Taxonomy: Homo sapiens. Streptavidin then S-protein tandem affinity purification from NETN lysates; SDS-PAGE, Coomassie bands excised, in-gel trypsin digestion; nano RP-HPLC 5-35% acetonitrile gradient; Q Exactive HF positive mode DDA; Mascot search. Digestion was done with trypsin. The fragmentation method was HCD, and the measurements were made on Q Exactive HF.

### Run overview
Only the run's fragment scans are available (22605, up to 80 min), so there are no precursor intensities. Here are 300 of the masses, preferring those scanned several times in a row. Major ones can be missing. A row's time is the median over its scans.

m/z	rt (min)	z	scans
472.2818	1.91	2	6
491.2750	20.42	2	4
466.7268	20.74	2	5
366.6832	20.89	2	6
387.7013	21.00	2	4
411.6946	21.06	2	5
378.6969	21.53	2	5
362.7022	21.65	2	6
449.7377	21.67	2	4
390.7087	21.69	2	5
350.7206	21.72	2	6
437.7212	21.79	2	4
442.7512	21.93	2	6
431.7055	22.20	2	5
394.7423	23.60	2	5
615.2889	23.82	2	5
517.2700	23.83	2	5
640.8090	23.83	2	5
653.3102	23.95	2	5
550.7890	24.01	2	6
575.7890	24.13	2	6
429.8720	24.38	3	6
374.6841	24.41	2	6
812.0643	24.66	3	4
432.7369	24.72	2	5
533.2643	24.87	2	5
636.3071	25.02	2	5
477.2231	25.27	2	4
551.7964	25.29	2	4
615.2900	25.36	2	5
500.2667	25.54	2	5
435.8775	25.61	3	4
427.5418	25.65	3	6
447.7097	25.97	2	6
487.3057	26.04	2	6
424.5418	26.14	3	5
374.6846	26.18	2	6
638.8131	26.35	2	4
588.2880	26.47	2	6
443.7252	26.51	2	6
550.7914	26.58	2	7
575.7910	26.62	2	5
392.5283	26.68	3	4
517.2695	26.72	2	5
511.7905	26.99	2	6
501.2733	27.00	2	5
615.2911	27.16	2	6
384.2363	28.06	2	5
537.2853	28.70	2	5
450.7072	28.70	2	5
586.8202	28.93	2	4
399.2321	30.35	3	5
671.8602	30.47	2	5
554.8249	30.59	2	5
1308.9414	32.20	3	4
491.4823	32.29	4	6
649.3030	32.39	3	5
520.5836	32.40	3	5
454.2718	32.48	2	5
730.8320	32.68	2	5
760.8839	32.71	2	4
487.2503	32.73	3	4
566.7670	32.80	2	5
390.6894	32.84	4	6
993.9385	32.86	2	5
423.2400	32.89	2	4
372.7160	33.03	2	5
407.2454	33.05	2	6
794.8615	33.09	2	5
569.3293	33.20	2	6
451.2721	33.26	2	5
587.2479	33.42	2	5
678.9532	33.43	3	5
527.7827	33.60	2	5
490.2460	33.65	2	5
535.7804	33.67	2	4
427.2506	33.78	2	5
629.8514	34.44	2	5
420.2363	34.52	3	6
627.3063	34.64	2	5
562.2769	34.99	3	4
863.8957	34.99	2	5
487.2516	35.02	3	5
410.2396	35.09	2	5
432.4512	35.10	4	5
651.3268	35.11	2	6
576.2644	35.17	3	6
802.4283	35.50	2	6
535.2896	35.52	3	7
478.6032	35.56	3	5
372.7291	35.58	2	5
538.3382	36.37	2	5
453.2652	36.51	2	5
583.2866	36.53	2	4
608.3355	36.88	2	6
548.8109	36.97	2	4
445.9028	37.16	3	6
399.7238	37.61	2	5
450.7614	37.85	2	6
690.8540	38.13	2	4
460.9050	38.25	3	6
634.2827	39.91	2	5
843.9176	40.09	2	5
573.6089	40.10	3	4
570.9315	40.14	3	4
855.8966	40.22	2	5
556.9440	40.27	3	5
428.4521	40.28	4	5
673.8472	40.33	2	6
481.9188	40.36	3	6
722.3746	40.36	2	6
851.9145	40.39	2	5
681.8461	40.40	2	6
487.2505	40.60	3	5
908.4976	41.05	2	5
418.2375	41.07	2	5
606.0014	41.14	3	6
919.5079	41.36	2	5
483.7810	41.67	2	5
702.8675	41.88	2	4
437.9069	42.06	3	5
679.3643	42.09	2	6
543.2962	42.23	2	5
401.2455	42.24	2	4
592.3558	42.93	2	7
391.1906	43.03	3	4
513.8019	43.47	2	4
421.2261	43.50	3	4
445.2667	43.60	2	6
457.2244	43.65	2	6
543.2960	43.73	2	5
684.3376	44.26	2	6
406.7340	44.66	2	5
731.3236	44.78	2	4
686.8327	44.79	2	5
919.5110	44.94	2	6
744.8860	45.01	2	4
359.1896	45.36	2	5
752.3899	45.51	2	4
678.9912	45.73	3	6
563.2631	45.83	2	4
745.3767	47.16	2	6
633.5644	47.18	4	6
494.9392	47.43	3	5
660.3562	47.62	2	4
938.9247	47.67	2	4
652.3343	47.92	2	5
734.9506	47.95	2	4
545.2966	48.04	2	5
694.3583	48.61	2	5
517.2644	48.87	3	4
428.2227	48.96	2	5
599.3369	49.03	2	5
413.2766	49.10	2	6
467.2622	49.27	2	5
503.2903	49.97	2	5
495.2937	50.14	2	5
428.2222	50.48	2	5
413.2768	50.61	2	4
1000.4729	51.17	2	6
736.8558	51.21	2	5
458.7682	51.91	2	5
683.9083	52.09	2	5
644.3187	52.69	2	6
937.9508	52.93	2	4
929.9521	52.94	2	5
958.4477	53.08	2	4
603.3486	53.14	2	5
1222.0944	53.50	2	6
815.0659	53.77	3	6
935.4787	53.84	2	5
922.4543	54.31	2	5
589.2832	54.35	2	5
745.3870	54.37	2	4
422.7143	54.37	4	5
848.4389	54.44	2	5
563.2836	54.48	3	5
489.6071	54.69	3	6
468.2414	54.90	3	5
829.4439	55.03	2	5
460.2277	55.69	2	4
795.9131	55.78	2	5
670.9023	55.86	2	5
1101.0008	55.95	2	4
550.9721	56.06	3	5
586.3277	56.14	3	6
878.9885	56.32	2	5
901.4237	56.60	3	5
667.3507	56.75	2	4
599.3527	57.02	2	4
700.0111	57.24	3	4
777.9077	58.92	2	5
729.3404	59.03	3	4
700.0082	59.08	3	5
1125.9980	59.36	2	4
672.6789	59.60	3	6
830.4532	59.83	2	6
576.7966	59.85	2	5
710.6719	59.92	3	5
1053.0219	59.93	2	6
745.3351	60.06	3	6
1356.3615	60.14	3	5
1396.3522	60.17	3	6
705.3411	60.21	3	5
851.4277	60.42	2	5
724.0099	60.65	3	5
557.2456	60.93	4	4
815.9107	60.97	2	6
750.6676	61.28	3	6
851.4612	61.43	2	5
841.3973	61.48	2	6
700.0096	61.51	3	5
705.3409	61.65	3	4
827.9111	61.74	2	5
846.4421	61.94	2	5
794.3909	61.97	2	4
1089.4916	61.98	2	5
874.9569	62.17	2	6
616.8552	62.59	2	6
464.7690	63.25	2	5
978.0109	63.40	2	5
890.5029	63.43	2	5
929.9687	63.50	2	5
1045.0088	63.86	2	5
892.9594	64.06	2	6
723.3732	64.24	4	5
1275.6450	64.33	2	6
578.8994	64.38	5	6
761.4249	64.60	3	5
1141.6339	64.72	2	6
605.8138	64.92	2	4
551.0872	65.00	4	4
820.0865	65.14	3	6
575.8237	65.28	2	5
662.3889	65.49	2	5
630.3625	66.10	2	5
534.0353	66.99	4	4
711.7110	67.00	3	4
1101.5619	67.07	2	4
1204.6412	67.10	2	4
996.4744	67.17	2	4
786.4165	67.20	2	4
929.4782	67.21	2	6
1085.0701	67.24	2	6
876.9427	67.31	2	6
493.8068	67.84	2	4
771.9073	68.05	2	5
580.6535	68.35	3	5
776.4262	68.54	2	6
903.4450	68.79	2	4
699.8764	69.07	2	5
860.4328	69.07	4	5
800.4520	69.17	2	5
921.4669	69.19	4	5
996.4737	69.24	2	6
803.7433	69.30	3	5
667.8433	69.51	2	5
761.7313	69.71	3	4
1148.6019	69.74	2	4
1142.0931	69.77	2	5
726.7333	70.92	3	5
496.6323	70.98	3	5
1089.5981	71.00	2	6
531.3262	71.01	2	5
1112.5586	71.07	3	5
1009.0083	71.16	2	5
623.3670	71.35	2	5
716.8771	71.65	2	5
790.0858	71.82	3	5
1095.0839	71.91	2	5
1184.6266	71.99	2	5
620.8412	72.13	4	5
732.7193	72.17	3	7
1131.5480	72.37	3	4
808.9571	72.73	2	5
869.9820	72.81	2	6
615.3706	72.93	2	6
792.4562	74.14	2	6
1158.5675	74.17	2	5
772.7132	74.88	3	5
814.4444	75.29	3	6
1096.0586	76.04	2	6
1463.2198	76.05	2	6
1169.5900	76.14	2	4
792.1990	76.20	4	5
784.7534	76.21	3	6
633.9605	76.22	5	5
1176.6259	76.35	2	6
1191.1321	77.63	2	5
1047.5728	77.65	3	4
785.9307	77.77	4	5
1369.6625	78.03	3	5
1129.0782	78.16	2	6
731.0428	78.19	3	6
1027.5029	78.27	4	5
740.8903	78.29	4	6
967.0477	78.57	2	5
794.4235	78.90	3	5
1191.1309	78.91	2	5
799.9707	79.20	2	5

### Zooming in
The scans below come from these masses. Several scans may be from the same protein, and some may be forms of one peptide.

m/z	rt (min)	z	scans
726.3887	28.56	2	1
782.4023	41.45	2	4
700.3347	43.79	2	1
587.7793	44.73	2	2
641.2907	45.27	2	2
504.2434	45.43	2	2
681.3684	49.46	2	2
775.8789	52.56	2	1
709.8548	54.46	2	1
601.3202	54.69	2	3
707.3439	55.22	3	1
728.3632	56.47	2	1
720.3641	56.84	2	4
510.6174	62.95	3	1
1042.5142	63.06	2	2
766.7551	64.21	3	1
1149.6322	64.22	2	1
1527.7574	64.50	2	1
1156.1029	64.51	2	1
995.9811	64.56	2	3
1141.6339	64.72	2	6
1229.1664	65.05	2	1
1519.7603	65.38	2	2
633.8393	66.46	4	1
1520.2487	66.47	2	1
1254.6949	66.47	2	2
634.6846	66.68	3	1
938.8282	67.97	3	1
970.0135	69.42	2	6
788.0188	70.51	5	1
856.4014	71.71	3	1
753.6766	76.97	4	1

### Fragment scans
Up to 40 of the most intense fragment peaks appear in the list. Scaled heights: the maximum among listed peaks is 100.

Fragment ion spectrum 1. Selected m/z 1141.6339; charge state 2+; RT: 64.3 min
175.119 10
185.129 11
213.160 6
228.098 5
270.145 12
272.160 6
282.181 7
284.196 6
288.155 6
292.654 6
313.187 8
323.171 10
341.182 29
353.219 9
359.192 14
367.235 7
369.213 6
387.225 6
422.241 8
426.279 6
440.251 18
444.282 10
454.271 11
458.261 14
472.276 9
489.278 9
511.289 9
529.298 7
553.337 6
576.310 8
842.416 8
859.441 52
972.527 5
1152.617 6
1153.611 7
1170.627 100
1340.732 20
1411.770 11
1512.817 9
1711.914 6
Peak labels: 175.119 y1 +R, 489.278 y5, 576.310 y6 +S, 859.441 y8 +PW, 972.527 y9 +L, 1170.627 y11 +PT, 1340.732 y13 +GI, 1411.770 y14 +A, 1512.817 y15 +T, 1711.914 y17 +AQ, 185.129 b2 +IA, 272.160 b3 +S, 359.192 b4 +S, 472.276 b5 +I, 842.416 y8-NH3, 1152.617 y11-H2O, 341.182 b4-H2O, 454.271 b5-H2O, 553.337 b6-H2O, 444.282 a5, 213.160 int IV, 270.145 int SSI-H2O, 284.196 int IVA, 288.155 int SSI, 369.213 int GIPT, 387.225 int SSIV, 1153.611 y11-H2O 13C
Candidate sequences: {"IASSIVAQTAGIPTLPWSGSGLR": "very strong"}
Protein: Acetyl-CoA carboxylase 1 (ACACA, Q13085)

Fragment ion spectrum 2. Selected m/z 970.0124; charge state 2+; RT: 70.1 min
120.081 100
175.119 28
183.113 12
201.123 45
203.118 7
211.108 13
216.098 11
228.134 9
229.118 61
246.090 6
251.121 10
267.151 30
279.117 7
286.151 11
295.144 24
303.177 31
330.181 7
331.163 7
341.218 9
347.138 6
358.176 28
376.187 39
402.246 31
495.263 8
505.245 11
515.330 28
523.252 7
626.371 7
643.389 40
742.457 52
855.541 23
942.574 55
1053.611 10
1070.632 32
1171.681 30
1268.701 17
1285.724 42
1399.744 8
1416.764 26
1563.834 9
Peak labels: 175.119 y1 +R, 303.177 y2 +Q, 402.246 y3 +V, 515.330 y4 +L, 643.389 y5 +Q, 742.457 y6 +V, 855.541 y7 +I, 942.574 y8 +S, 1070.632 y9 +Q, 1171.681 y10 +T, 1285.724 y11 +N, 1416.764 y12 +M, 1563.834 y13 +F, 229.118 b2 +EV, 376.187 b3 +F, 523.252 b4 +F, 286.151 y2-NH3, 1053.611 y9-NH3, 1268.701 y11-NH3, 1399.744 y12-NH3, 211.108 b2-H2O, 358.176 b3-H2O, 505.245 b4-H2O, 201.123 a2, 495.263 a4, 216.098 int NT, 228.134 int VQ, 246.090 int MN, 251.121 int FM-CO, 267.151 int FF-CO, 279.117 int FM, 295.144 int FF, 341.218 int IVQ, 347.138 int MNT, 120.081 imm(F)
Candidate sequences: {"EVFFMNTQSIVQLVQR": "very strong"}
Protein: Acetyl-CoA carboxylase 1 (ACACA, Q13085)

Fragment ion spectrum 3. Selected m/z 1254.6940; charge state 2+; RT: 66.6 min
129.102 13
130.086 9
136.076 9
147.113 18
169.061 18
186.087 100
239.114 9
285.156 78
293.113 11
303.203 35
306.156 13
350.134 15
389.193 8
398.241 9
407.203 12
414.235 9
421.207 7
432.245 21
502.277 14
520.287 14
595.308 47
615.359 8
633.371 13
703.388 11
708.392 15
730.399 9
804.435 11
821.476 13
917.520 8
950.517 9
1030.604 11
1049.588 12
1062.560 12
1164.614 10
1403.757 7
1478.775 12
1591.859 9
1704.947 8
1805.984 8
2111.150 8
Peak labels: 147.113 y1 +K, 303.203 y3 +GV, 432.245 y4 +E, 595.308 y5 +Y, 708.392 y6 +I, 821.476 y7 +L, 950.517 y8 +E, 1049.588 y9 +V, 1164.614 y10 +D, 1478.775 y13 +NTV, 1591.859 y14 +L, 1704.947 y15 +L, 1805.984 y16 +T, 2111.150 y19 +PAH, 186.087 b2 +GQ, 285.156 b3 +V, 398.241 b4 +L, 703.388 b7 +PAH, 804.435 b8 +T, 917.520 b9 +L, 1030.604 b10 +L, 730.399 b14(2+), 129.102 y1-H2O, 130.086 y1-NH3, 414.235 y4-H2O, 169.061 b2-NH3, 239.114 int HT, 293.113 int YE, 306.156 int PAH, 350.134 int YEG, 407.203 int PAHT, 520.287 int PAHTL, 633.371 int PAHTLL, 136.076 imm(Y)
Candidate sequences: {"GQVLPAHTLLNTVDVELIYEGVK": "very strong"}
Protein: Acetyl-CoA carboxylase 1 (ACACA, Q13085)

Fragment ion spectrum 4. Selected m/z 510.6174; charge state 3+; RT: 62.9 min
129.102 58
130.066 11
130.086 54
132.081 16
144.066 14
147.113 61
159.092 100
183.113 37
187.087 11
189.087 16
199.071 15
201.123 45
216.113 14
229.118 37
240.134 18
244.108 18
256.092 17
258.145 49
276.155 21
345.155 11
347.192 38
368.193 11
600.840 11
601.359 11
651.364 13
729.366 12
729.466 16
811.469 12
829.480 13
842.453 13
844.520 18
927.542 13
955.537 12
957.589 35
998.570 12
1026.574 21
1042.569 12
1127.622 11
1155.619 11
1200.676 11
Peak labels: 147.113 y1 +K, 276.155 y2 +E, 347.192 y3 +A, 729.466 y6 +RLI, 1200.676 y10, 600.840 y10(2+), 651.364 y11(2+) +T, 229.118 b2 +ID, 129.102 y1-H2O, 130.086 y1-NH3, 258.145 y2-H2O, 130.066 y2-NH3(2+), 201.123 a2, 216.113 int GW-CO, 244.108 int GW, 345.155 int TGW, 159.092 imm(W)
Candidate sequences: {"IDTGWLDRLIAEK": "very strong"}
Protein: Acetyl-CoA carboxylase 1 (ACACA, Q13085)

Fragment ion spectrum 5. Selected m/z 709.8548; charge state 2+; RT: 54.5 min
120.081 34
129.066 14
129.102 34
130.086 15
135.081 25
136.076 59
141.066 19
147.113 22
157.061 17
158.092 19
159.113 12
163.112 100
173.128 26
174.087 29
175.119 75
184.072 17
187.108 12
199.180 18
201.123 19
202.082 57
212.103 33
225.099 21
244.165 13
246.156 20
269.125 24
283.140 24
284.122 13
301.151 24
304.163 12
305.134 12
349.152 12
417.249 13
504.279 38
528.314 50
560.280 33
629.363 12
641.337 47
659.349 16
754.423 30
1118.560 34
Peak labels: none
Candidate sequences: no confident match

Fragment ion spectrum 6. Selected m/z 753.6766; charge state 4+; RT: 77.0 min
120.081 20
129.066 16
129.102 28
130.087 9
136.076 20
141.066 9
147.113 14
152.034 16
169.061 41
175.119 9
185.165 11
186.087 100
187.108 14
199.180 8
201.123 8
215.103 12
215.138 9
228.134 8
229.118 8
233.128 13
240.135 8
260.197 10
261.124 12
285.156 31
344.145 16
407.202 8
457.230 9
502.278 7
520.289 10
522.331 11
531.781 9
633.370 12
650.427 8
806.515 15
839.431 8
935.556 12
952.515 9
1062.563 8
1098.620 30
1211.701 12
Compared with scan 3, the neutral mass is about 503.30 Da heavier. The peaks in common include that scan's b2, b3 and y1. Shifted by that mass: scan 3's y3 to 806.515 (y7 here), y4 to 935.556 (y8 here), y5 to 1098.620 (y9 here), y6 to 1211.701 (y10 here).
Peak labels: 147.113 y1 +K, 260.197 y2 +L, 522.331 y4 +YV, 650.427 y5 +K, 806.515 y7 +GV, 935.556 y8 +E, 1098.620 y9 +Y, 1211.701 y10 +I, 186.087 b2 +GQ, 285.156 b3 +V, 129.102 y1-H2O, 130.087 y1-NH3, 169.061 b2-NH3, 187.108 int VD-CO, 201.123 int TV, 215.103 int VD, 215.138 int TL, 228.134 int QV, 229.118 int VE, 344.145 int DVE, 407.202 int PAHT, 457.230 int DVEL, 520.289 int PAHTL, 633.370 int PAHTLL, 136.076 imm(Y)
Candidate sequences: {"GQVLPAHTLLNTVDVELIYEGVKYVLK": "strong"}
Protein: Acetyl-CoA carboxylase 1 (ACACA, Q13085)

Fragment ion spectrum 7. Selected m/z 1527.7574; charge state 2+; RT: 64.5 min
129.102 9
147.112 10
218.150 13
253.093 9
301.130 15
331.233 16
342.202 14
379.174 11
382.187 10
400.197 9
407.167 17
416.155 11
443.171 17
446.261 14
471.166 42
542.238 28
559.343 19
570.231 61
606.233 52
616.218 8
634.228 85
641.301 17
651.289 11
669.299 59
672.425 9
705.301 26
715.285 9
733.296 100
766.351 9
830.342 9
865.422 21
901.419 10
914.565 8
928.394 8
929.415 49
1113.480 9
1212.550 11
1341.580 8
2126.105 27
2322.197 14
Peak labels: 147.112 y1 +K, 218.150 y2 +A, 331.233 y3 +I, 446.261 y4 +D, 559.343 y5 +L, 672.425 y6 +I, 914.565 y8 +EL, 2126.105 y20, 2322.197 y22 +PV, 471.166 b4, 634.228 b5 +Y, 733.296 b6 +V, 830.342 b7 +P, 929.415 b8 +V, 129.102 y1-H2O, 407.167 b4-CH4SO, 570.231 b5-CH4SO, 616.218 b5-H2O, 669.299 b6-CH4SO, 715.285 b6-H2O, 766.351 b7-CH4SO, 865.422 b8-CH4SO, 443.171 a4, 606.233 a5, 705.301 a6, 901.419 a8, 253.093 int DH, 301.130 int HY, 342.202 int VEL, 400.197 int HYV, 416.155 int DHY
Candidate sequences: {"M(+15.99)ADHYVPVPGGPNNNNYANVELILDIAK": "strong"}
Protein: Acetyl-CoA carboxylase 1 (ACACA, Q13085)

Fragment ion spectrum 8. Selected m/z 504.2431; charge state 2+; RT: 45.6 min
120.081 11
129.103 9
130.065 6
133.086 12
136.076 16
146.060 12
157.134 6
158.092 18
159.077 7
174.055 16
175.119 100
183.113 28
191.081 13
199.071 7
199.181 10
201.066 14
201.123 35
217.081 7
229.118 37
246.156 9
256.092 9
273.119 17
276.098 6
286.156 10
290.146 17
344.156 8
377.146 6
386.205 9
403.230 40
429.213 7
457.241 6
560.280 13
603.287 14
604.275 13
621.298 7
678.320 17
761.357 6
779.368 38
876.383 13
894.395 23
Peak labels: 175.119 y1 +R, 290.146 y2 +D, 403.230 y3 +L, 621.298 y4 +W(+31.99), 678.320 y5 +G, 779.368 y6 +T, 894.395 y7 +D, 229.118 b2 +ID, 158.092 y1-NH3, 273.119 y2-NH3, 386.205 y3-NH3, 603.287 y4-H2O, 604.275 y4-NH3, 761.357 y6-H2O, 876.383 y7-H2O, 201.123 a2, 159.077 int TG, 199.071 int DT-H2O, 217.081 int DT, 276.098 int GW(+31.99), 377.146 int TGW(+31.99)
Candidate sequences: {"IDTGW(+31.99)LDR": "strong"}
Protein: Acetyl-CoA carboxylase 1 (ACACA, Q13085)

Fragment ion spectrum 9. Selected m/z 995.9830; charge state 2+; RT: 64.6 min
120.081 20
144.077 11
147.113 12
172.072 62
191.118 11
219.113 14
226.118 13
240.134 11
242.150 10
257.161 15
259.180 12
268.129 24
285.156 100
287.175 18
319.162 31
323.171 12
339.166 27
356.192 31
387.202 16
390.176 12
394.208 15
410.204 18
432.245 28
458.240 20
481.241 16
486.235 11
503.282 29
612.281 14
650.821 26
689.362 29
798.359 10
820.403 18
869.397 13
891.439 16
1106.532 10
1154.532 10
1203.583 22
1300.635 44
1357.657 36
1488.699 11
Peak labels: 147.113 y1 +K, 319.162 y3 +GD, 432.245 y4 +L, 503.282 y5 +A, 689.362 y6 +W, 820.403 y7 +M, 891.439 y8 +A, 1106.532 y10 +SQ, 1203.583 y11 +P, 1300.635 y12 +P, 650.821 y12(2+), 1357.657 y13 +G, 172.072 b2 +NG, 285.156 b3 +I, 356.192 b4 +A, 268.129 b3-NH3, 339.166 b4-NH3, 486.235 b5-NH3, 1154.532 b12-NH3, 144.077 a2, 257.161 a3, 191.118 int AF-CO, 219.113 int AF, 242.150 int GIA, 410.204 int PPSQ, 481.241 int PPSQA, 612.281 int PPSQAM, 120.081 imm(F)
Candidate sequences: {"NGIAFMGPPSQAMWALGDK": "very strong"}
Protein: Acetyl-CoA carboxylase 1 (ACACA, Q13085)

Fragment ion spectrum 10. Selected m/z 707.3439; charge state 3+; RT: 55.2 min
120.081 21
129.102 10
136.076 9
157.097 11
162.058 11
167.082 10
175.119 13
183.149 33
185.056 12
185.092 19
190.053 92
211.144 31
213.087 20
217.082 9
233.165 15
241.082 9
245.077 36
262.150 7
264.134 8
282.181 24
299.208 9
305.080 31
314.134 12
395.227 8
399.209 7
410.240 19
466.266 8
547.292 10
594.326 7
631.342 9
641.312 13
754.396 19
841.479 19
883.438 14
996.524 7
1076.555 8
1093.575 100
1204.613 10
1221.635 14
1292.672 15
Peak labels: 175.119 y1 +R, 262.150 y2 +S, 399.209 y3 +H, 641.312 y5 +NQ, 754.396 y6 +L, 883.438 y7 +E, 996.524 y8 +L, 1093.575 y9 +P, 547.292 y9(2+), 1221.635 y10 +Q, 1292.672 y11 +A, 190.053 b1 +(+42.01)-M(+15.99), 305.080 b2 +D, 1076.555 y9-NH3, 1204.613 y10-NH3, 241.082 b2-CH4SO, 162.058 a1, 157.097 int PS-CO, 167.082 int PS-H2O, 183.149 int PL-CO, 185.092 int PS, 211.144 int PL, 217.082 int DE-CO, 245.077 int DE, 282.181 int PLA, 314.134 int EPS, 395.227 int PSPL, 410.240 int PLAQ, 466.266 int PSPLA, 594.326 int PSPLAQ
Candidate sequences: {"(+42.01)-M(+15.99)DEPSPLAQPLELNQHSR": "very strong"}
Protein: Acetyl-CoA carboxylase 1 (ACACA, Q13085)

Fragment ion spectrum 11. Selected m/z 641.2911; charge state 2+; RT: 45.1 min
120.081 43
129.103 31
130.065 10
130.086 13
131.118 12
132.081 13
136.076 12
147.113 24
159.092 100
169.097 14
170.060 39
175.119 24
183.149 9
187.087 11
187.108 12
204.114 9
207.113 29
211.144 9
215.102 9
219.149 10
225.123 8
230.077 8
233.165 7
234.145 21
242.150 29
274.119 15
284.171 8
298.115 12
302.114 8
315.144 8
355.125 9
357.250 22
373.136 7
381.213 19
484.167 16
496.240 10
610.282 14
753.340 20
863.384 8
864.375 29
Peak labels: 147.113 y1 +K, 234.145 y2 +S, 381.213 y3 +F, 496.240 y4 +D, 610.282 y5 +N, 753.340 y6 +E(+14.02), 215.102 b2 +VD, 129.103 y1-H2O, 130.086 y1-NH3, 863.384 y7-H2O, 864.375 y7-NH3, 187.108 a2, 230.077 int ND, 274.119 int DW-CO, 302.114 int DW, 315.144 int WQ, 355.125 int E(+14.02)ND-H2O, 373.136 int E(+14.02)ND, 120.081 imm(F), 159.092 imm(W)
Candidate sequences: {"VDWQE(+14.02)NDFSK": "strong"}
Protein: Acetyl-CoA carboxylase 1 (ACACA, Q13085)

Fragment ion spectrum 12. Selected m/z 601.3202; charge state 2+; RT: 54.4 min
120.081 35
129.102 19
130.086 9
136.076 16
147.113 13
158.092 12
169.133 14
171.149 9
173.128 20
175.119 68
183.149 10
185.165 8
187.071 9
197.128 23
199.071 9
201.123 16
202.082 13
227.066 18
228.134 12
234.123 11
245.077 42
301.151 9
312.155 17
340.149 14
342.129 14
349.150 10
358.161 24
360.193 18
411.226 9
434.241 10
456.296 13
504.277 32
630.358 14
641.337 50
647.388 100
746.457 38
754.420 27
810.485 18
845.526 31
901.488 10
Peak labels: 175.119 y1 +R, 504.277 y4 +SLE, 641.337 y5 +H, 754.420 y6 +L, 901.488 y7 +F, 301.151 b3 +VSN, 158.092 y1-NH3, 349.150 int SNF, 120.081 imm(F)
Candidate sequences: {"VSNFLHSLER": "very strong"}
Protein: Acetyl-CoA carboxylase 1 (ACACA, Q13085)

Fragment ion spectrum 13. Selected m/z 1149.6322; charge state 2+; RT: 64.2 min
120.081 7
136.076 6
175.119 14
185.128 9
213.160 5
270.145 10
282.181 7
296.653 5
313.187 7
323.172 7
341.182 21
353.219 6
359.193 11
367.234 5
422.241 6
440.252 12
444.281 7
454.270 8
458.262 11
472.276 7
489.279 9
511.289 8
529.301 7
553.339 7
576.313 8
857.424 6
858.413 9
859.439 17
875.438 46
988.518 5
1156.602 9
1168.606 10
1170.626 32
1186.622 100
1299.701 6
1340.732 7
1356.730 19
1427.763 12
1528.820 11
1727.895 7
Against scan 1, this peptide measures about 16.00 Da heavier. Shared peaks include that scan's b2, b4, b5, y1, y5 and y6. Shifted by that mass: scan 1's y8 to 875.438, y9 to 988.518, y11 to 1186.622, y13 to 1356.730, y14 to 1427.763.
Peak labels: 175.119 y1 +R, 489.279 y5, 576.313 y6 +S, 875.438 y8 +PW(+15.99), 988.518 y9 +L, 1186.622 y11 +PT, 1299.701 y12 +I, 1356.730 y13 +G, 1427.763 y14 +A, 1528.820 y15 +T, 1727.895 y17 +AQ, 185.128 b2 +IA, 359.193 b4 +SS, 472.276 b5 +I, 857.424 y8-H2O, 858.413 y8-NH3, 1168.606 y11-H2O, 341.182 b4-H2O, 454.270 b5-H2O, 553.339 b6-H2O, 444.281 a5, 213.160 int IV
Candidate sequences: {"IASSIVAQTAGIPTLPW(+15.99)SGSGLR": "weak", "IASSIVAQTAGIPTLP(+15.99)WSGSGLR": "very weak"}
Positional isomers that this scan does not fully resolve.
Protein: Acetyl-CoA carboxylase 1 (ACACA, Q13085), if the peptide is right

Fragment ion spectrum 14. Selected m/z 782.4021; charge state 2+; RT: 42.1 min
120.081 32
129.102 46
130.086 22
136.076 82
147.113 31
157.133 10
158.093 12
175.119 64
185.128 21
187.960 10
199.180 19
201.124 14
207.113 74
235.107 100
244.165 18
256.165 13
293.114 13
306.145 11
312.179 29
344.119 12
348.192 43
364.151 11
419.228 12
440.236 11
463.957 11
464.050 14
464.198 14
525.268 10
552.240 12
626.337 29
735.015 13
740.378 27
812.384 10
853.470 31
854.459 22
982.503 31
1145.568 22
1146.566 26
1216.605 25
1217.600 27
Peak labels: 175.119 y1 +R, 312.179 y2 +H, 440.236 y3 +Q, 626.337 y5 +SV, 740.378 y6 +N, 853.470 y7 +L, 982.503 y8 +E, 1145.568 y9 +Y, 1216.605 y10 +A, 235.107 b2 +AY, 348.192 b3 +I, 419.228 b4 +A, 158.093 y1-NH3, 207.113 a2, 157.133 int IA-CO, 185.128 int IA, 293.114 int YE, 364.151 int AYE, 136.076 imm(Y), 1146.566 y9 13C, 1217.600 y10 13C
Candidate sequences: {"AYIAYELNSVQHR": "very strong"}
Protein: Acetyl-CoA carboxylase 1 (ACACA, Q13085)

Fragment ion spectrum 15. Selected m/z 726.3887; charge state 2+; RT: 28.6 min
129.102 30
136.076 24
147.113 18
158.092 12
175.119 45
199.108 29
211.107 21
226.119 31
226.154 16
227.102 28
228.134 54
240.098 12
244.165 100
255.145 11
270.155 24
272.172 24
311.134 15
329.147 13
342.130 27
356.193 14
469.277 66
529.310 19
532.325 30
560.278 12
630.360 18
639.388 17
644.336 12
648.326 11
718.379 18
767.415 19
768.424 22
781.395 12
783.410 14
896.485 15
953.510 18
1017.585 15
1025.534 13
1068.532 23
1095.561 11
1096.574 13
Peak labels: 175.119 y1 +R, 272.172 y2 +P, 529.310 y5 +GSL, 630.360 y6 +T, 783.410 y7 +H(+15.99), 1025.534 y9 +EL, 1096.574 y10 +A, 228.134 b2 +VQ, 356.193 b3 +Q, 158.092 y1-NH3, 255.145 y2-NH3, 211.107 b2-NH3, 311.134 int QAE-H2O, 329.147 int QAE
Candidate sequences: {"VQQAELH(+15.99)TGSLPR": "moderate"}
Protein: Acetyl-CoA carboxylase 1 (ACACA, Q13085), if the peptide is right

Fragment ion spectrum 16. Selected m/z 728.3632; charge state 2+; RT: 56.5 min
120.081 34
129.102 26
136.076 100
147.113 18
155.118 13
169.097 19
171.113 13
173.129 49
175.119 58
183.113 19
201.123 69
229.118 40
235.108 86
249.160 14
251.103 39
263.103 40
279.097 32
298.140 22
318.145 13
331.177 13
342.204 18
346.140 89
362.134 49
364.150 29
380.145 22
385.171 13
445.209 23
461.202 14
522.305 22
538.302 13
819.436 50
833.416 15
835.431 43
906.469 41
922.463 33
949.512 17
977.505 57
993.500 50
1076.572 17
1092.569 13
Peak labels: 175.119 y1 +R, 522.305 y4 +FVT, 835.431 y7 +P(+15.99)AE, 922.463 y8 +S, 993.500 y9 +A, 1092.569 y10 +V, 263.103 b2 +DF, 364.150 b3 +T, 346.140 b3-H2O, 445.209 b4-H2O, 235.108 a2, 461.202 int P(+15.99)AEF, 120.081 imm(F)
Candidate sequences: {"DFTVASP(+15.99)AEFVTR": "weak"}
Protein: Acetyl-CoA carboxylase 1 (ACACA, Q13085) (or a close relative), if the peptide is right

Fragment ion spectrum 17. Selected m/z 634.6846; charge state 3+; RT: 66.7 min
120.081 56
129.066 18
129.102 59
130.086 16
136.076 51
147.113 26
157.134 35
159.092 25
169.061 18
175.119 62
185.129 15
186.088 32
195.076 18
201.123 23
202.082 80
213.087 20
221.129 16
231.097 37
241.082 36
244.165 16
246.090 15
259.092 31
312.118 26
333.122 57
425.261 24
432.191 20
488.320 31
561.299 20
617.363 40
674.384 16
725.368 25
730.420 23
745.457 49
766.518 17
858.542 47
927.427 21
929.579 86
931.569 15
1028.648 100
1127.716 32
Peak labels: 175.119 y1 +R, 488.320 y4 +LSI, 617.363 y5 +E, 745.457 y6 +K, 858.542 y7 +L, 929.579 y8 +A, 1028.648 y9 +V, 1127.716 y10 +V, 730.420 y13(2+) +SNM, 259.092 b2 +EE, 241.082 b2-H2O, 312.118 b3-H2O, 231.097 a2, 157.134 int AI-CO, 185.129 int AI, 201.123 int IS, 202.082 int SN, 246.090 int NM, 333.122 int SNM, 432.191 int SNMV
Candidate sequences: {"EEAISNMVVALKELSIR": "very strong"}
Protein: Acetyl-CoA carboxylase 1 (ACACA, Q13085) (or a close relative)

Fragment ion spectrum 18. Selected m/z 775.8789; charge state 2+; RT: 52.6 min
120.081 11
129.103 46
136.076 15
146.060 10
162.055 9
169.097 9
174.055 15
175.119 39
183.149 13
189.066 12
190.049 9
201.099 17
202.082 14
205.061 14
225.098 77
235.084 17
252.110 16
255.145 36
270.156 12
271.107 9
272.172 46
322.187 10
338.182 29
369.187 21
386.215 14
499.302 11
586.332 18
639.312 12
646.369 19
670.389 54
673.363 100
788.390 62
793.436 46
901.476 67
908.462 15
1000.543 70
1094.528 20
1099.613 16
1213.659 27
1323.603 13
Peak labels: 175.119 y1 +R, 322.187 y2 +F, 646.369 y5 +PNL, 793.436 y6 +F, 908.462 y7 +D, 1094.528 y9 +AD, 1323.603 y11 +NN(+0.98), 120.081 imm(F)
Candidate sequences: {"KVNN(+0.98)ADDFPNLFR": "weak", "KVN(+0.98)NADDFPNLFR": "weak"}
Positional isomers that this scan does not fully resolve.
Protein: Acetyl-CoA carboxylase 1 (ACACA, Q13085)

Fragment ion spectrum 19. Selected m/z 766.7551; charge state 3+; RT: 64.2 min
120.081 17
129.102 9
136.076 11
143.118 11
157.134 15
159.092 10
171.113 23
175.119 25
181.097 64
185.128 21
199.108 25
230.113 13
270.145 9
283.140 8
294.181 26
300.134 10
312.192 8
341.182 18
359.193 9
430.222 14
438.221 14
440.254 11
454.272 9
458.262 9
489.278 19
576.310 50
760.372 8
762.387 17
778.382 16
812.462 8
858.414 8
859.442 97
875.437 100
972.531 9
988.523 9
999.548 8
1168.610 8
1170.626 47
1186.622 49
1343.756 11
Peak labels: 175.119 y1 +R, 489.278 y5, 576.310 y6 +S, 778.382 y7 +W(+15.99), 875.437 y8 +P, 438.221 y8(2+), 988.523 y9 +L, 1186.622 y11 +PT, 185.128 b2 +IA, 359.193 b4 +SS, 999.548 b11, 760.372 y7-H2O, 858.414 y8-NH3, 1168.610 y11-H2O, 341.182 b4-H2O, 157.134 a2, 143.118 int VA-CO, 171.113 int VA, 181.097 int PT-H2O, 199.108 int PT, 230.113 int QT, 294.181 int IPT-H2O, 300.134 int PW(+15.99), 312.192 int IPT, 159.092 imm(W)
Candidate sequences: {"IASSIVAQTAGIPTLPW(+15.99)SGSGLR": "very weak", "IASSIVAQTAGIPTLP(+15.99)WSGSGLR": "very weak"}
Positional isomers that this scan does not fully resolve.
Protein: Acetyl-CoA carboxylase 1 (ACACA, Q13085), if the peptide is right

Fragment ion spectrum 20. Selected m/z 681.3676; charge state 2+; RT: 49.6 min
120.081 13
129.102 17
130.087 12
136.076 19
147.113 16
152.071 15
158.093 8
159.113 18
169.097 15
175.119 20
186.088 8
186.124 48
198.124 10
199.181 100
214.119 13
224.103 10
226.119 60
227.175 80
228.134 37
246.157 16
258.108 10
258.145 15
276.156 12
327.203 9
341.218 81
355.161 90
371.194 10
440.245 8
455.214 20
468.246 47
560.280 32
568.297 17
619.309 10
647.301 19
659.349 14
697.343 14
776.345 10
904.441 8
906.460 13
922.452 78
Peak labels: none
Candidate sequences: none found

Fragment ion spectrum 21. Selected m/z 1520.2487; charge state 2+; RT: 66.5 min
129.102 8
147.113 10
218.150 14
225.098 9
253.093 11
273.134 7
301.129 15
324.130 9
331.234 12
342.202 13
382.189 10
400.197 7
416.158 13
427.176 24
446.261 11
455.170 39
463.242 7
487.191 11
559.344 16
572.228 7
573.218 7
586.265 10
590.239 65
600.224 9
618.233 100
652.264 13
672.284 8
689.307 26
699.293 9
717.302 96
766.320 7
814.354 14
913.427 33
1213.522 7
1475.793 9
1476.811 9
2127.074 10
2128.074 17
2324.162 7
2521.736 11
Peak labels: 147.113 y1 +K, 218.150 y2 +A, 331.234 y3 +I, 446.261 y4 +D, 559.344 y5 +L, 2127.074 y20, 455.170 b4, 618.233 b5 +Y, 717.302 b6 +V, 814.354 b7 +P, 913.427 b8 +V, 129.102 y1-H2O, 600.224 b5-H2O, 699.293 b6-H2O, 427.176 a4, 590.239 a5, 689.307 a6, 225.098 int DH-CO, 253.093 int DH, 273.134 int HY-CO, 301.129 int HY, 324.130 int ADH, 342.202 int VEL, 400.197 int HYV, 416.158 int DHY, 487.191 int ADHY, 2128.074 y20 13C
Candidate sequences: {"MADHYVPVPGGPNNN(+0.98)NYANVELILDIAK": "very weak", "MADHYVPVPGGPN(+0.98)NNNYANVELILDIAK": "very weak", "MADHYVPVPGGPNNNNYAN(+0.98)VELILDIAK": "very weak", "MADHYVPVPGGPNN(+0.98)NNYANVELILDIAK": "very weak"}
Positional isomers that this scan does not fully resolve.
Protein: Acetyl-CoA carboxylase 1 (ACACA, Q13085), if the peptide is right

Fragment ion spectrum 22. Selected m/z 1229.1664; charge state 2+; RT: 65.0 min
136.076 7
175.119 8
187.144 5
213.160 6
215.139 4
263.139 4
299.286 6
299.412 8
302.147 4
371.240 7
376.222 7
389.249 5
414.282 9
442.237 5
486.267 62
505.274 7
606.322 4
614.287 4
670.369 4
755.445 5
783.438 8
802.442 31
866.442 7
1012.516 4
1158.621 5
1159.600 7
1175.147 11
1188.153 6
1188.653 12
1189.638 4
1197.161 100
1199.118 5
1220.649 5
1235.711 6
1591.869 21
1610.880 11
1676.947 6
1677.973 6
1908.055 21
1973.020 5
Peak labels: 175.119 y1 +R, 505.274 y5, 606.322 y6 +T, 866.442 y8 +IM(+15.99), 215.139 b2 +TL, 371.240 b3 +R, 486.267 b4 +D, 783.438 b7 +PSL, 1235.711 b11, 1591.869 b14 +LQD, 302.147 y3-NH3, 802.442 y8-CH4SO, 1610.880 y15-CH4SO, 1908.055 y18-CH4SO, 187.144 a2, 755.445 a7, 1197.161 precursor-CH4SO(2+), 1220.649 precursor-NH3(2+)
Candidate sequences: {"TLRDPSLPLLELQDIM(+15.99)TSVSGR": "strong"}
Protein: Acetyl-CoA carboxylase 1 (ACACA, Q13085)

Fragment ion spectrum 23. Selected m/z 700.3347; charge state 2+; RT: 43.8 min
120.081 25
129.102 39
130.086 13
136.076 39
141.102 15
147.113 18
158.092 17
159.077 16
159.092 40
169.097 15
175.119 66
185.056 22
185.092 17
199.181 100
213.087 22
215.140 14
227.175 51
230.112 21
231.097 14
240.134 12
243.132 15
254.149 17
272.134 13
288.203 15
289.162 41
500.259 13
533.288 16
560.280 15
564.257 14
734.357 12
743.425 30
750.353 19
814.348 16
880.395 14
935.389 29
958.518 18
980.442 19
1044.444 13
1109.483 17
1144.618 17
Peak labels: 175.119 y1 +R, 289.162 y2 +N, 814.348 y6, 1044.444 y8 +TE, 227.175 b2 +LL, 158.092 y1-NH3, 272.134 y2-NH3, 199.181 a2, 120.081 imm(F)
Candidate sequences: {"LLETESFQM(+31.99)NR": "moderate"}
Protein: Acetyl-CoA carboxylase 1 (ACACA, Q13085), if the peptide is right

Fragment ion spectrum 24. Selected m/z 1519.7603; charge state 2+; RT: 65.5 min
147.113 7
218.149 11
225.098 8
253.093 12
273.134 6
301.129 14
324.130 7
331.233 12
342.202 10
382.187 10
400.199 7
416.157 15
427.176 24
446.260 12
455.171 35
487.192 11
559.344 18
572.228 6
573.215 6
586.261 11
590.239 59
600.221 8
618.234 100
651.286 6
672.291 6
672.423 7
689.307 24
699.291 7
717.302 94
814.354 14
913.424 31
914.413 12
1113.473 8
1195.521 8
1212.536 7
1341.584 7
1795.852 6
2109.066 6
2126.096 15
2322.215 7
Relative to scan 7, this peptide measures about 15.99 Da lighter. Recurring here: that scan's y1, y2, y3, y4, y5, y6, y20 and y22. Moved by the same mass: that scan's b4 to 455.171, b5 to 618.234, b6 to 717.302, b7 to 814.354, b8 to 913.424.
Peak labels: 147.113 y1 +K, 218.149 y2 +A, 331.233 y3 +I, 446.260 y4 +D, 559.344 y5 +L, 672.423 y6 +I, 2126.096 y20, 2322.215 y22 +PV, 455.171 b4, 618.234 b5 +Y, 717.302 b6 +V, 814.354 b7 +P, 913.424 b8 +V, 2109.066 y20-NH3, 600.221 b5-H2O, 699.291 b6-H2O, 427.176 a4, 590.239 a5, 689.307 a6, 225.098 int DH-CO, 253.093 int DH, 273.134 int HY-CO, 301.129 int HY, 324.130 int ADH, 342.202 int VEL, 400.199 int HYV, 416.157 int DHY, 487.192 int ADHY
Candidate sequences: {"MADHYVPVPGGPNNNNYANVELILDIAK": "strong"}
Protein: Acetyl-CoA carboxylase 1 (ACACA, Q13085)

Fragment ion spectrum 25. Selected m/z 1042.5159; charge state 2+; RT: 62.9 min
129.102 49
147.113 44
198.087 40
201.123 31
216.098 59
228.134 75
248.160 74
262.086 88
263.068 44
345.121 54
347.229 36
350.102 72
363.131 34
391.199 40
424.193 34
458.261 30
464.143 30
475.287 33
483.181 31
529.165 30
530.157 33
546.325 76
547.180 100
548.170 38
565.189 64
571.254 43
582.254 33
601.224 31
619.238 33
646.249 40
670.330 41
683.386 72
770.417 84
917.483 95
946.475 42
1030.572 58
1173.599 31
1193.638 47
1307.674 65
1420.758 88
Peak labels: 147.113 y1 +K, 248.160 y2 +T, 347.229 y3 +V, 475.287 y4 +Q, 546.325 y5 +A, 683.386 y6 +H, 770.417 y7 +S, 917.483 y8 +F, 1030.572 y9 +I, 1193.638 y10 +Y, 1307.674 y11 +N, 1420.758 y12 +L, 350.102 b3 +SDM(+15.99), 464.143 b4 +N, 565.189 b5 +T, 129.102 y1-H2O, 458.261 y4-NH3, 547.180 b5-H2O, 548.170 b5-NH3, 646.249 b6-H2O, 198.087 int NT-H2O, 201.123 int TV, 216.098 int NT, 228.134 int LN, 262.086 int M(+15.99)N, 263.068 int DM(+15.99), 345.121 int M(+15.99)NT-H2O, 363.131 int M(+15.99)NT, 391.199 int LNY, 424.193 int SHAQ
Candidate sequences: {"SDM(+15.99)NTVLNYIFSHAQVTK": "very strong"}
Protein: Acetyl-CoA carboxylase 1 (ACACA, Q13085)

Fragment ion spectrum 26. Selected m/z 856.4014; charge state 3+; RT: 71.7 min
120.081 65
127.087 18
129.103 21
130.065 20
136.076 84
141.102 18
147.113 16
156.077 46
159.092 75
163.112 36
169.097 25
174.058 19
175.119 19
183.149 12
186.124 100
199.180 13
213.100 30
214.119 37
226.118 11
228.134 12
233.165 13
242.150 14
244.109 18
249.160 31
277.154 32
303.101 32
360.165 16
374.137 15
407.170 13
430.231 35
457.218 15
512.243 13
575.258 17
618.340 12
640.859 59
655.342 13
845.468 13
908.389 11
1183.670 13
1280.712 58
Peak labels: 156.077 y1 +H, 213.100 y2 +G, 360.165 y3 +F, 575.258 y5 +SQ, 908.389 y8 +FAD, 214.119 b2 +NV, 457.218 b4 +WG, 186.124 a2, 228.134 int GGL, 242.150 int VAA, 244.109 int WG, 407.170 int WGY, 120.081 imm(F), 136.076 imm(Y), 159.092 imm(W)
Candidate sequences: {"NVWGYFSVAAAGGLHEFADSQFGH": "strong"}
Protein: Acetyl-CoA carboxylase 1 (ACACA, Q13085)

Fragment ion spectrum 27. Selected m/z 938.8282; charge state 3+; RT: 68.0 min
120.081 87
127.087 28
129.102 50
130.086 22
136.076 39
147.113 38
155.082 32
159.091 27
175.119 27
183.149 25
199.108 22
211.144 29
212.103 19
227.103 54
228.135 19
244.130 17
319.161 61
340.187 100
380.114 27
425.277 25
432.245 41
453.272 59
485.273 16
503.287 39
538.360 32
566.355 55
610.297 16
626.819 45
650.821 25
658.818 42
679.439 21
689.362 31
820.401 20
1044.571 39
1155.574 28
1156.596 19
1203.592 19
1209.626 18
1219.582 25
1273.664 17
Peak labels: 147.113 y1 +K, 319.161 y3 +GD, 432.245 y4 +L, 503.287 y5 +A, 689.362 y6 +W, 820.401 y7 +M, 1203.592 y11, 650.821 y12(2+) +P, 211.144 b2 +LP, 340.187 b3 +E, 453.272 b4 +L, 566.355 b5 +L, 679.439 b6 +L, 129.102 y1-H2O, 130.086 y1-NH3, 244.130 y2-H2O, 485.273 y5-H2O, 183.149 a2, 425.277 a4, 538.360 a5, 127.087 int GP-CO, 155.082 int GP, 199.108 int PE-CO, 227.103 int PE, 120.081 imm(F), 159.091 imm(W)
Candidate sequences: {"LPELLLKNGIAFM(+15.99)GPPSQAMWALGDK at M+1": "weak", "LPELLLKN(+0.98)GIAFMGPPSQAM(+15.99)WALGDK": "very weak", "LPELLLKNGIAFMGPP(+15.99)SQAMWALGDK at M+1": "very weak", "LPELLLKNGIAFMGPPSQAM(+15.99)WALGDK at M+1": "very weak"}
Protein: Acetyl-CoA carboxylase 1 (ACACA, Q13085)

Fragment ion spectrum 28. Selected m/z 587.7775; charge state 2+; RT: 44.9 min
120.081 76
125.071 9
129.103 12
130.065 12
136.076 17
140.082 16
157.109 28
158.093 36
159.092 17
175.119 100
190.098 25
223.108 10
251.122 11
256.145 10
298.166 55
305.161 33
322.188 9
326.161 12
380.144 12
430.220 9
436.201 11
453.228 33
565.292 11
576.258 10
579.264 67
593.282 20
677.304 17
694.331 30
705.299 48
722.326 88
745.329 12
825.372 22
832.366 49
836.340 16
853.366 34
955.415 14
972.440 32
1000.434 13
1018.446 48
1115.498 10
Peak labels: 175.119 y1 +R, 322.188 y2 +F, 453.228 y3 +M, 745.329 y5 +YE, 832.366 y6 +S, 1018.446 y7 +W, 430.220 b3 +RWS, 593.282 b4 +Y, 722.326 b5 +E, 853.366 b6 +M, 1000.434 b7 +F, 157.109 y1-H2O, 158.093 y1-NH3, 305.161 y2-NH3, 436.201 y3-NH3, 326.161 b2-NH3, 576.258 b4-NH3, 705.299 b5-NH3, 836.340 b6-NH3, 565.292 a4, 694.331 a5, 825.372 a6, 972.440 a7, 579.264 precursor-NH3(2+), 380.144 int SYE, 120.081 imm(F), 136.076 imm(Y), 159.092 imm(W)
Candidate sequences: {"RWSYEMFR": "very strong"}
Protein: Acetyl-CoA carboxylase 1 (ACACA, Q13085)

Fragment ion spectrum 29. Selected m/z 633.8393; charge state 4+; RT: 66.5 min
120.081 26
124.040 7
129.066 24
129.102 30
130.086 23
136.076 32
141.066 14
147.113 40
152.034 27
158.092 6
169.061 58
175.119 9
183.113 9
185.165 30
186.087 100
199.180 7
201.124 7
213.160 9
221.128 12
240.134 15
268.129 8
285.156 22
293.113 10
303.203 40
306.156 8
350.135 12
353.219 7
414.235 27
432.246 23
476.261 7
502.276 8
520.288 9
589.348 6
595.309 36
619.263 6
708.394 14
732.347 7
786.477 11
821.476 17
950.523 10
Peak labels: none
Candidate sequences: unknown

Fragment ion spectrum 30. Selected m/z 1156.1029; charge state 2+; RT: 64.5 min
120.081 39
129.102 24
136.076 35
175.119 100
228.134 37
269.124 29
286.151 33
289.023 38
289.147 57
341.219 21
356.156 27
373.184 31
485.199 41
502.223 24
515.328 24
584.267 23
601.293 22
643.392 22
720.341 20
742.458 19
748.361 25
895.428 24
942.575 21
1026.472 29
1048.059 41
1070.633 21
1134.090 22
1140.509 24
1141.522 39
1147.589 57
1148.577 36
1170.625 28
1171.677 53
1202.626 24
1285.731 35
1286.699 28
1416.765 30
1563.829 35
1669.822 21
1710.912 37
Relative to scan 2, the neutral mass is about 372.18 Da heavier. Recurring here: that scan's y5, y6, y8, y9, y10, y11, y12 and y13. Shifted by that mass: scan 2's b2 to 601.293 (b5 here), b3 to 748.361 (b6 here), b4 to 895.428 (b7 here).
Peak labels: 175.119 y1 +R, 515.328 y4 +LVQ, 643.392 y5 +Q, 742.458 y6 +V, 942.575 y8 +SI, 1070.633 y9 +Q, 1171.677 y10 +T, 1285.731 y11 +N, 1416.765 y12 +M, 1563.829 y13 +F, 1710.912 y14 +F, 1048.059 y17(2+) +REV, 373.184 b3 +SER, 502.223 b4 +E, 601.293 b5 +V, 748.361 b6 +F, 895.428 b7 +F, 1026.472 b8 +M, 1140.509 b9 +N, 286.151 y2-NH3, 356.156 b3-NH3, 485.199 b4-NH3, 584.267 b5-NH3, 1147.589 precursor-NH3(2+), 228.134 int VQ, 341.219 int IVQ, 120.081 imm(F)
Candidate sequences: {"SEREVFFMNTQSIVQLVQR": "very strong"}
Protein: Acetyl-CoA carboxylase 1 (ACACA, Q13085)

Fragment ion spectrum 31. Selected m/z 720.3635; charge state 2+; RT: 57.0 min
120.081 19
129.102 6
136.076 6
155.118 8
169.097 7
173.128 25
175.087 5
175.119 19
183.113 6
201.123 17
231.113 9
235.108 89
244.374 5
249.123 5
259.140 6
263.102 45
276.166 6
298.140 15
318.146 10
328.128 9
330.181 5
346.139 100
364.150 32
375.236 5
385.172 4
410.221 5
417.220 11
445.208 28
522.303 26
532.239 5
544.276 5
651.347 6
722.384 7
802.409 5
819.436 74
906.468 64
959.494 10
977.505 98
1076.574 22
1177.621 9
Peak labels: 175.119 y1 +R, 276.166 y2 +T, 375.236 y3 +V, 522.303 y4 +F, 651.347 y5 +E, 722.384 y6 +A, 819.436 y7 +P, 410.221 y7(2+), 906.468 y8 +S, 977.505 y9 +A, 1076.574 y10 +V, 1177.621 y11 +T, 263.102 b2 +DF, 364.150 b3 +T, 259.140 y2-NH3, 802.409 y7-NH3, 959.494 y9-H2O, 346.139 b3-H2O, 445.208 b4-H2O, 235.108 a2, 169.097 int PA, 173.128 int TV-CO, 183.113 int TV-H2O, 201.123 int TV, 231.113 int FT-H2O, 249.123 int FT, 298.140 int PAE, 385.172 int SPAE, 544.276 int PAEFV, 120.081 imm(F)
Candidate sequences: {"DFTVASPAEFVTR": "very strong"}
Protein: Acetyl-CoA carboxylase 1 (ACACA, Q13085) (or a close relative)

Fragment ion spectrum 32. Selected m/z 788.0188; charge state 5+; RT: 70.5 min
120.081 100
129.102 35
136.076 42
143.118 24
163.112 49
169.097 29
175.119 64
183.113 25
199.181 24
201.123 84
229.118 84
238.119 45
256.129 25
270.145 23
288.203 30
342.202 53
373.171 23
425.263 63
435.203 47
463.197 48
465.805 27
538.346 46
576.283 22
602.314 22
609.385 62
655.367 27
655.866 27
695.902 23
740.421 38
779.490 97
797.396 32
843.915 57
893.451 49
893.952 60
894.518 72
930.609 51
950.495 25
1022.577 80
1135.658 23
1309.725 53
Peak labels: 175.119 y1 +R, 288.203 y2 +I, 425.263 y3 +H, 538.346 y4 +L, 609.385 y5 +A, 779.490 y7 +GL, 894.518 y8 +D, 1022.577 y9 +Q, 1135.658 y10 +L, 1309.725 y12 +SS, 655.367 y12(2+), 740.421 y14(2+) +GI, 229.118 b2 +LD, 342.202 b3 +L, 201.123 a2, 169.097 int PA, 238.119 int SPA-H2O, 256.129 int SPA, 373.171 int SDLG, 655.866 y12(2+) 13C
Candidate sequences: {"LDLLEEKEGSLSPASVGSDTLSDLGISSLQDGLALHIR": "strong"}
Protein: Acetyl-CoA carboxylase 1 (ACACA, Q13085)

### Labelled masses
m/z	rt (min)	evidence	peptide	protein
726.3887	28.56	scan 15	VQQAELH(+15.99)TGSLPR (uncertain)	ACACA, if the peptide is right
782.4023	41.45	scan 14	AYIAYELNSVQHR	ACACA
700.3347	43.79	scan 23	LLETESFQM(+31.99)NR (uncertain)	ACACA, if the peptide is right
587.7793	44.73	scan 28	RWSYEMFR	ACACA
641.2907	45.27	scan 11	VDWQE(+14.02)NDFSK	ACACA
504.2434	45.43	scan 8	IDTGW(+31.99)LDR	ACACA
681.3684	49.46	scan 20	unlabelled	-
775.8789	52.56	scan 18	KVNN(+0.98)ADDFPNLFR (site uncertain)	ACACA
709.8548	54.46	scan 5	unlabelled	-
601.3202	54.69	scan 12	VSNFLHSLER	ACACA
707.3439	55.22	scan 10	(+42.01)-M(+15.99)DEPSPLAQPLELNQHSR	ACACA
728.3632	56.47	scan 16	DFTVASP(+15.99)AEFVTR (uncertain)	ACACA (or a close relative), if the peptide is right
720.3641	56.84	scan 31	DFTVASPAEFVTR	ACACA (or a close relative)
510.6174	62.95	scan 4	IDTGWLDRLIAEK	ACACA
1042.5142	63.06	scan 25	SDM(+15.99)NTVLNYIFSHAQVTK	ACACA
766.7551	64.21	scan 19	IASSIVAQTAGIPTLPW(+15.99)SGSGLR (only a guess)	ACACA, if the peptide is right
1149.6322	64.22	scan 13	IASSIVAQTAGIPTLPW(+15.99)SGSGLR (uncertain)	ACACA, if the peptide is right
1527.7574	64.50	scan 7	M(+15.99)ADHYVPVPGGPNNNNYANVELILDIAK	ACACA
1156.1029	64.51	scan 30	SEREVFFMNTQSIVQLVQR	ACACA
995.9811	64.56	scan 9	NGIAFMGPPSQAMWALGDK	ACACA
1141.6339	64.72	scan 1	IASSIVAQTAGIPTLPWSGSGLR	ACACA
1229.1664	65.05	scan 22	TLRDPSLPLLELQDIM(+15.99)TSVSGR	ACACA
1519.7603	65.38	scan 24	MADHYVPVPGGPNNNNYANVELILDIAK	ACACA
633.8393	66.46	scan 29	unlabelled	-
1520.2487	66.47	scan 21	MADHYVPVPGGPNNN(+0.98)NYANVELILDIAK (only a guess)	ACACA, if the peptide is right
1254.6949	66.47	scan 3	GQVLPAHTLLNTVDVELIYEGVK	ACACA
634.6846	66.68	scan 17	EEAISNMVVALKELSIR	ACACA (or a close relative)
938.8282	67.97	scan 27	LPELLLKNGIAFM(+15.99)GPPSQAMWALGDK at M+1 (modification uncertain)	ACACA
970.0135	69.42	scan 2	EVFFMNTQSIVQLVQR	ACACA
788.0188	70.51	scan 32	LDLLEEKEGSLSPASVGSDTLSDLGISSLQDGLALHIR	ACACA
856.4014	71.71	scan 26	NVWGYFSVAAAGGLHEFADSQFGH	ACACA
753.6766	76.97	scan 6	GQVLPAHTLLNTVDVELIYEGVKYVLK	ACACA

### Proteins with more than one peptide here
- Scans 1, 2, 3, 4, 6, 7, 8, 9, 10, 11, 12, 14, 17, 18, 22, 24, 25, 26, 27, 28, 30, 31 and 32: 22 peptides of Acetyl-CoA carboxylase 1 (ACACA, Q13085). These scans cover residues 1-18, 39-76, 99-111, 139-146, 171-198, 218-276, 323-335, 536-559, 568-584, 608-620, 648-684, 888-909, 956-974, 1019-1036 and 1157-1169 of its 2346 residues. 2 of the peptides could also come from a close relative. Scans 13, 15, 16, 19, 21 and 23 may belong here too.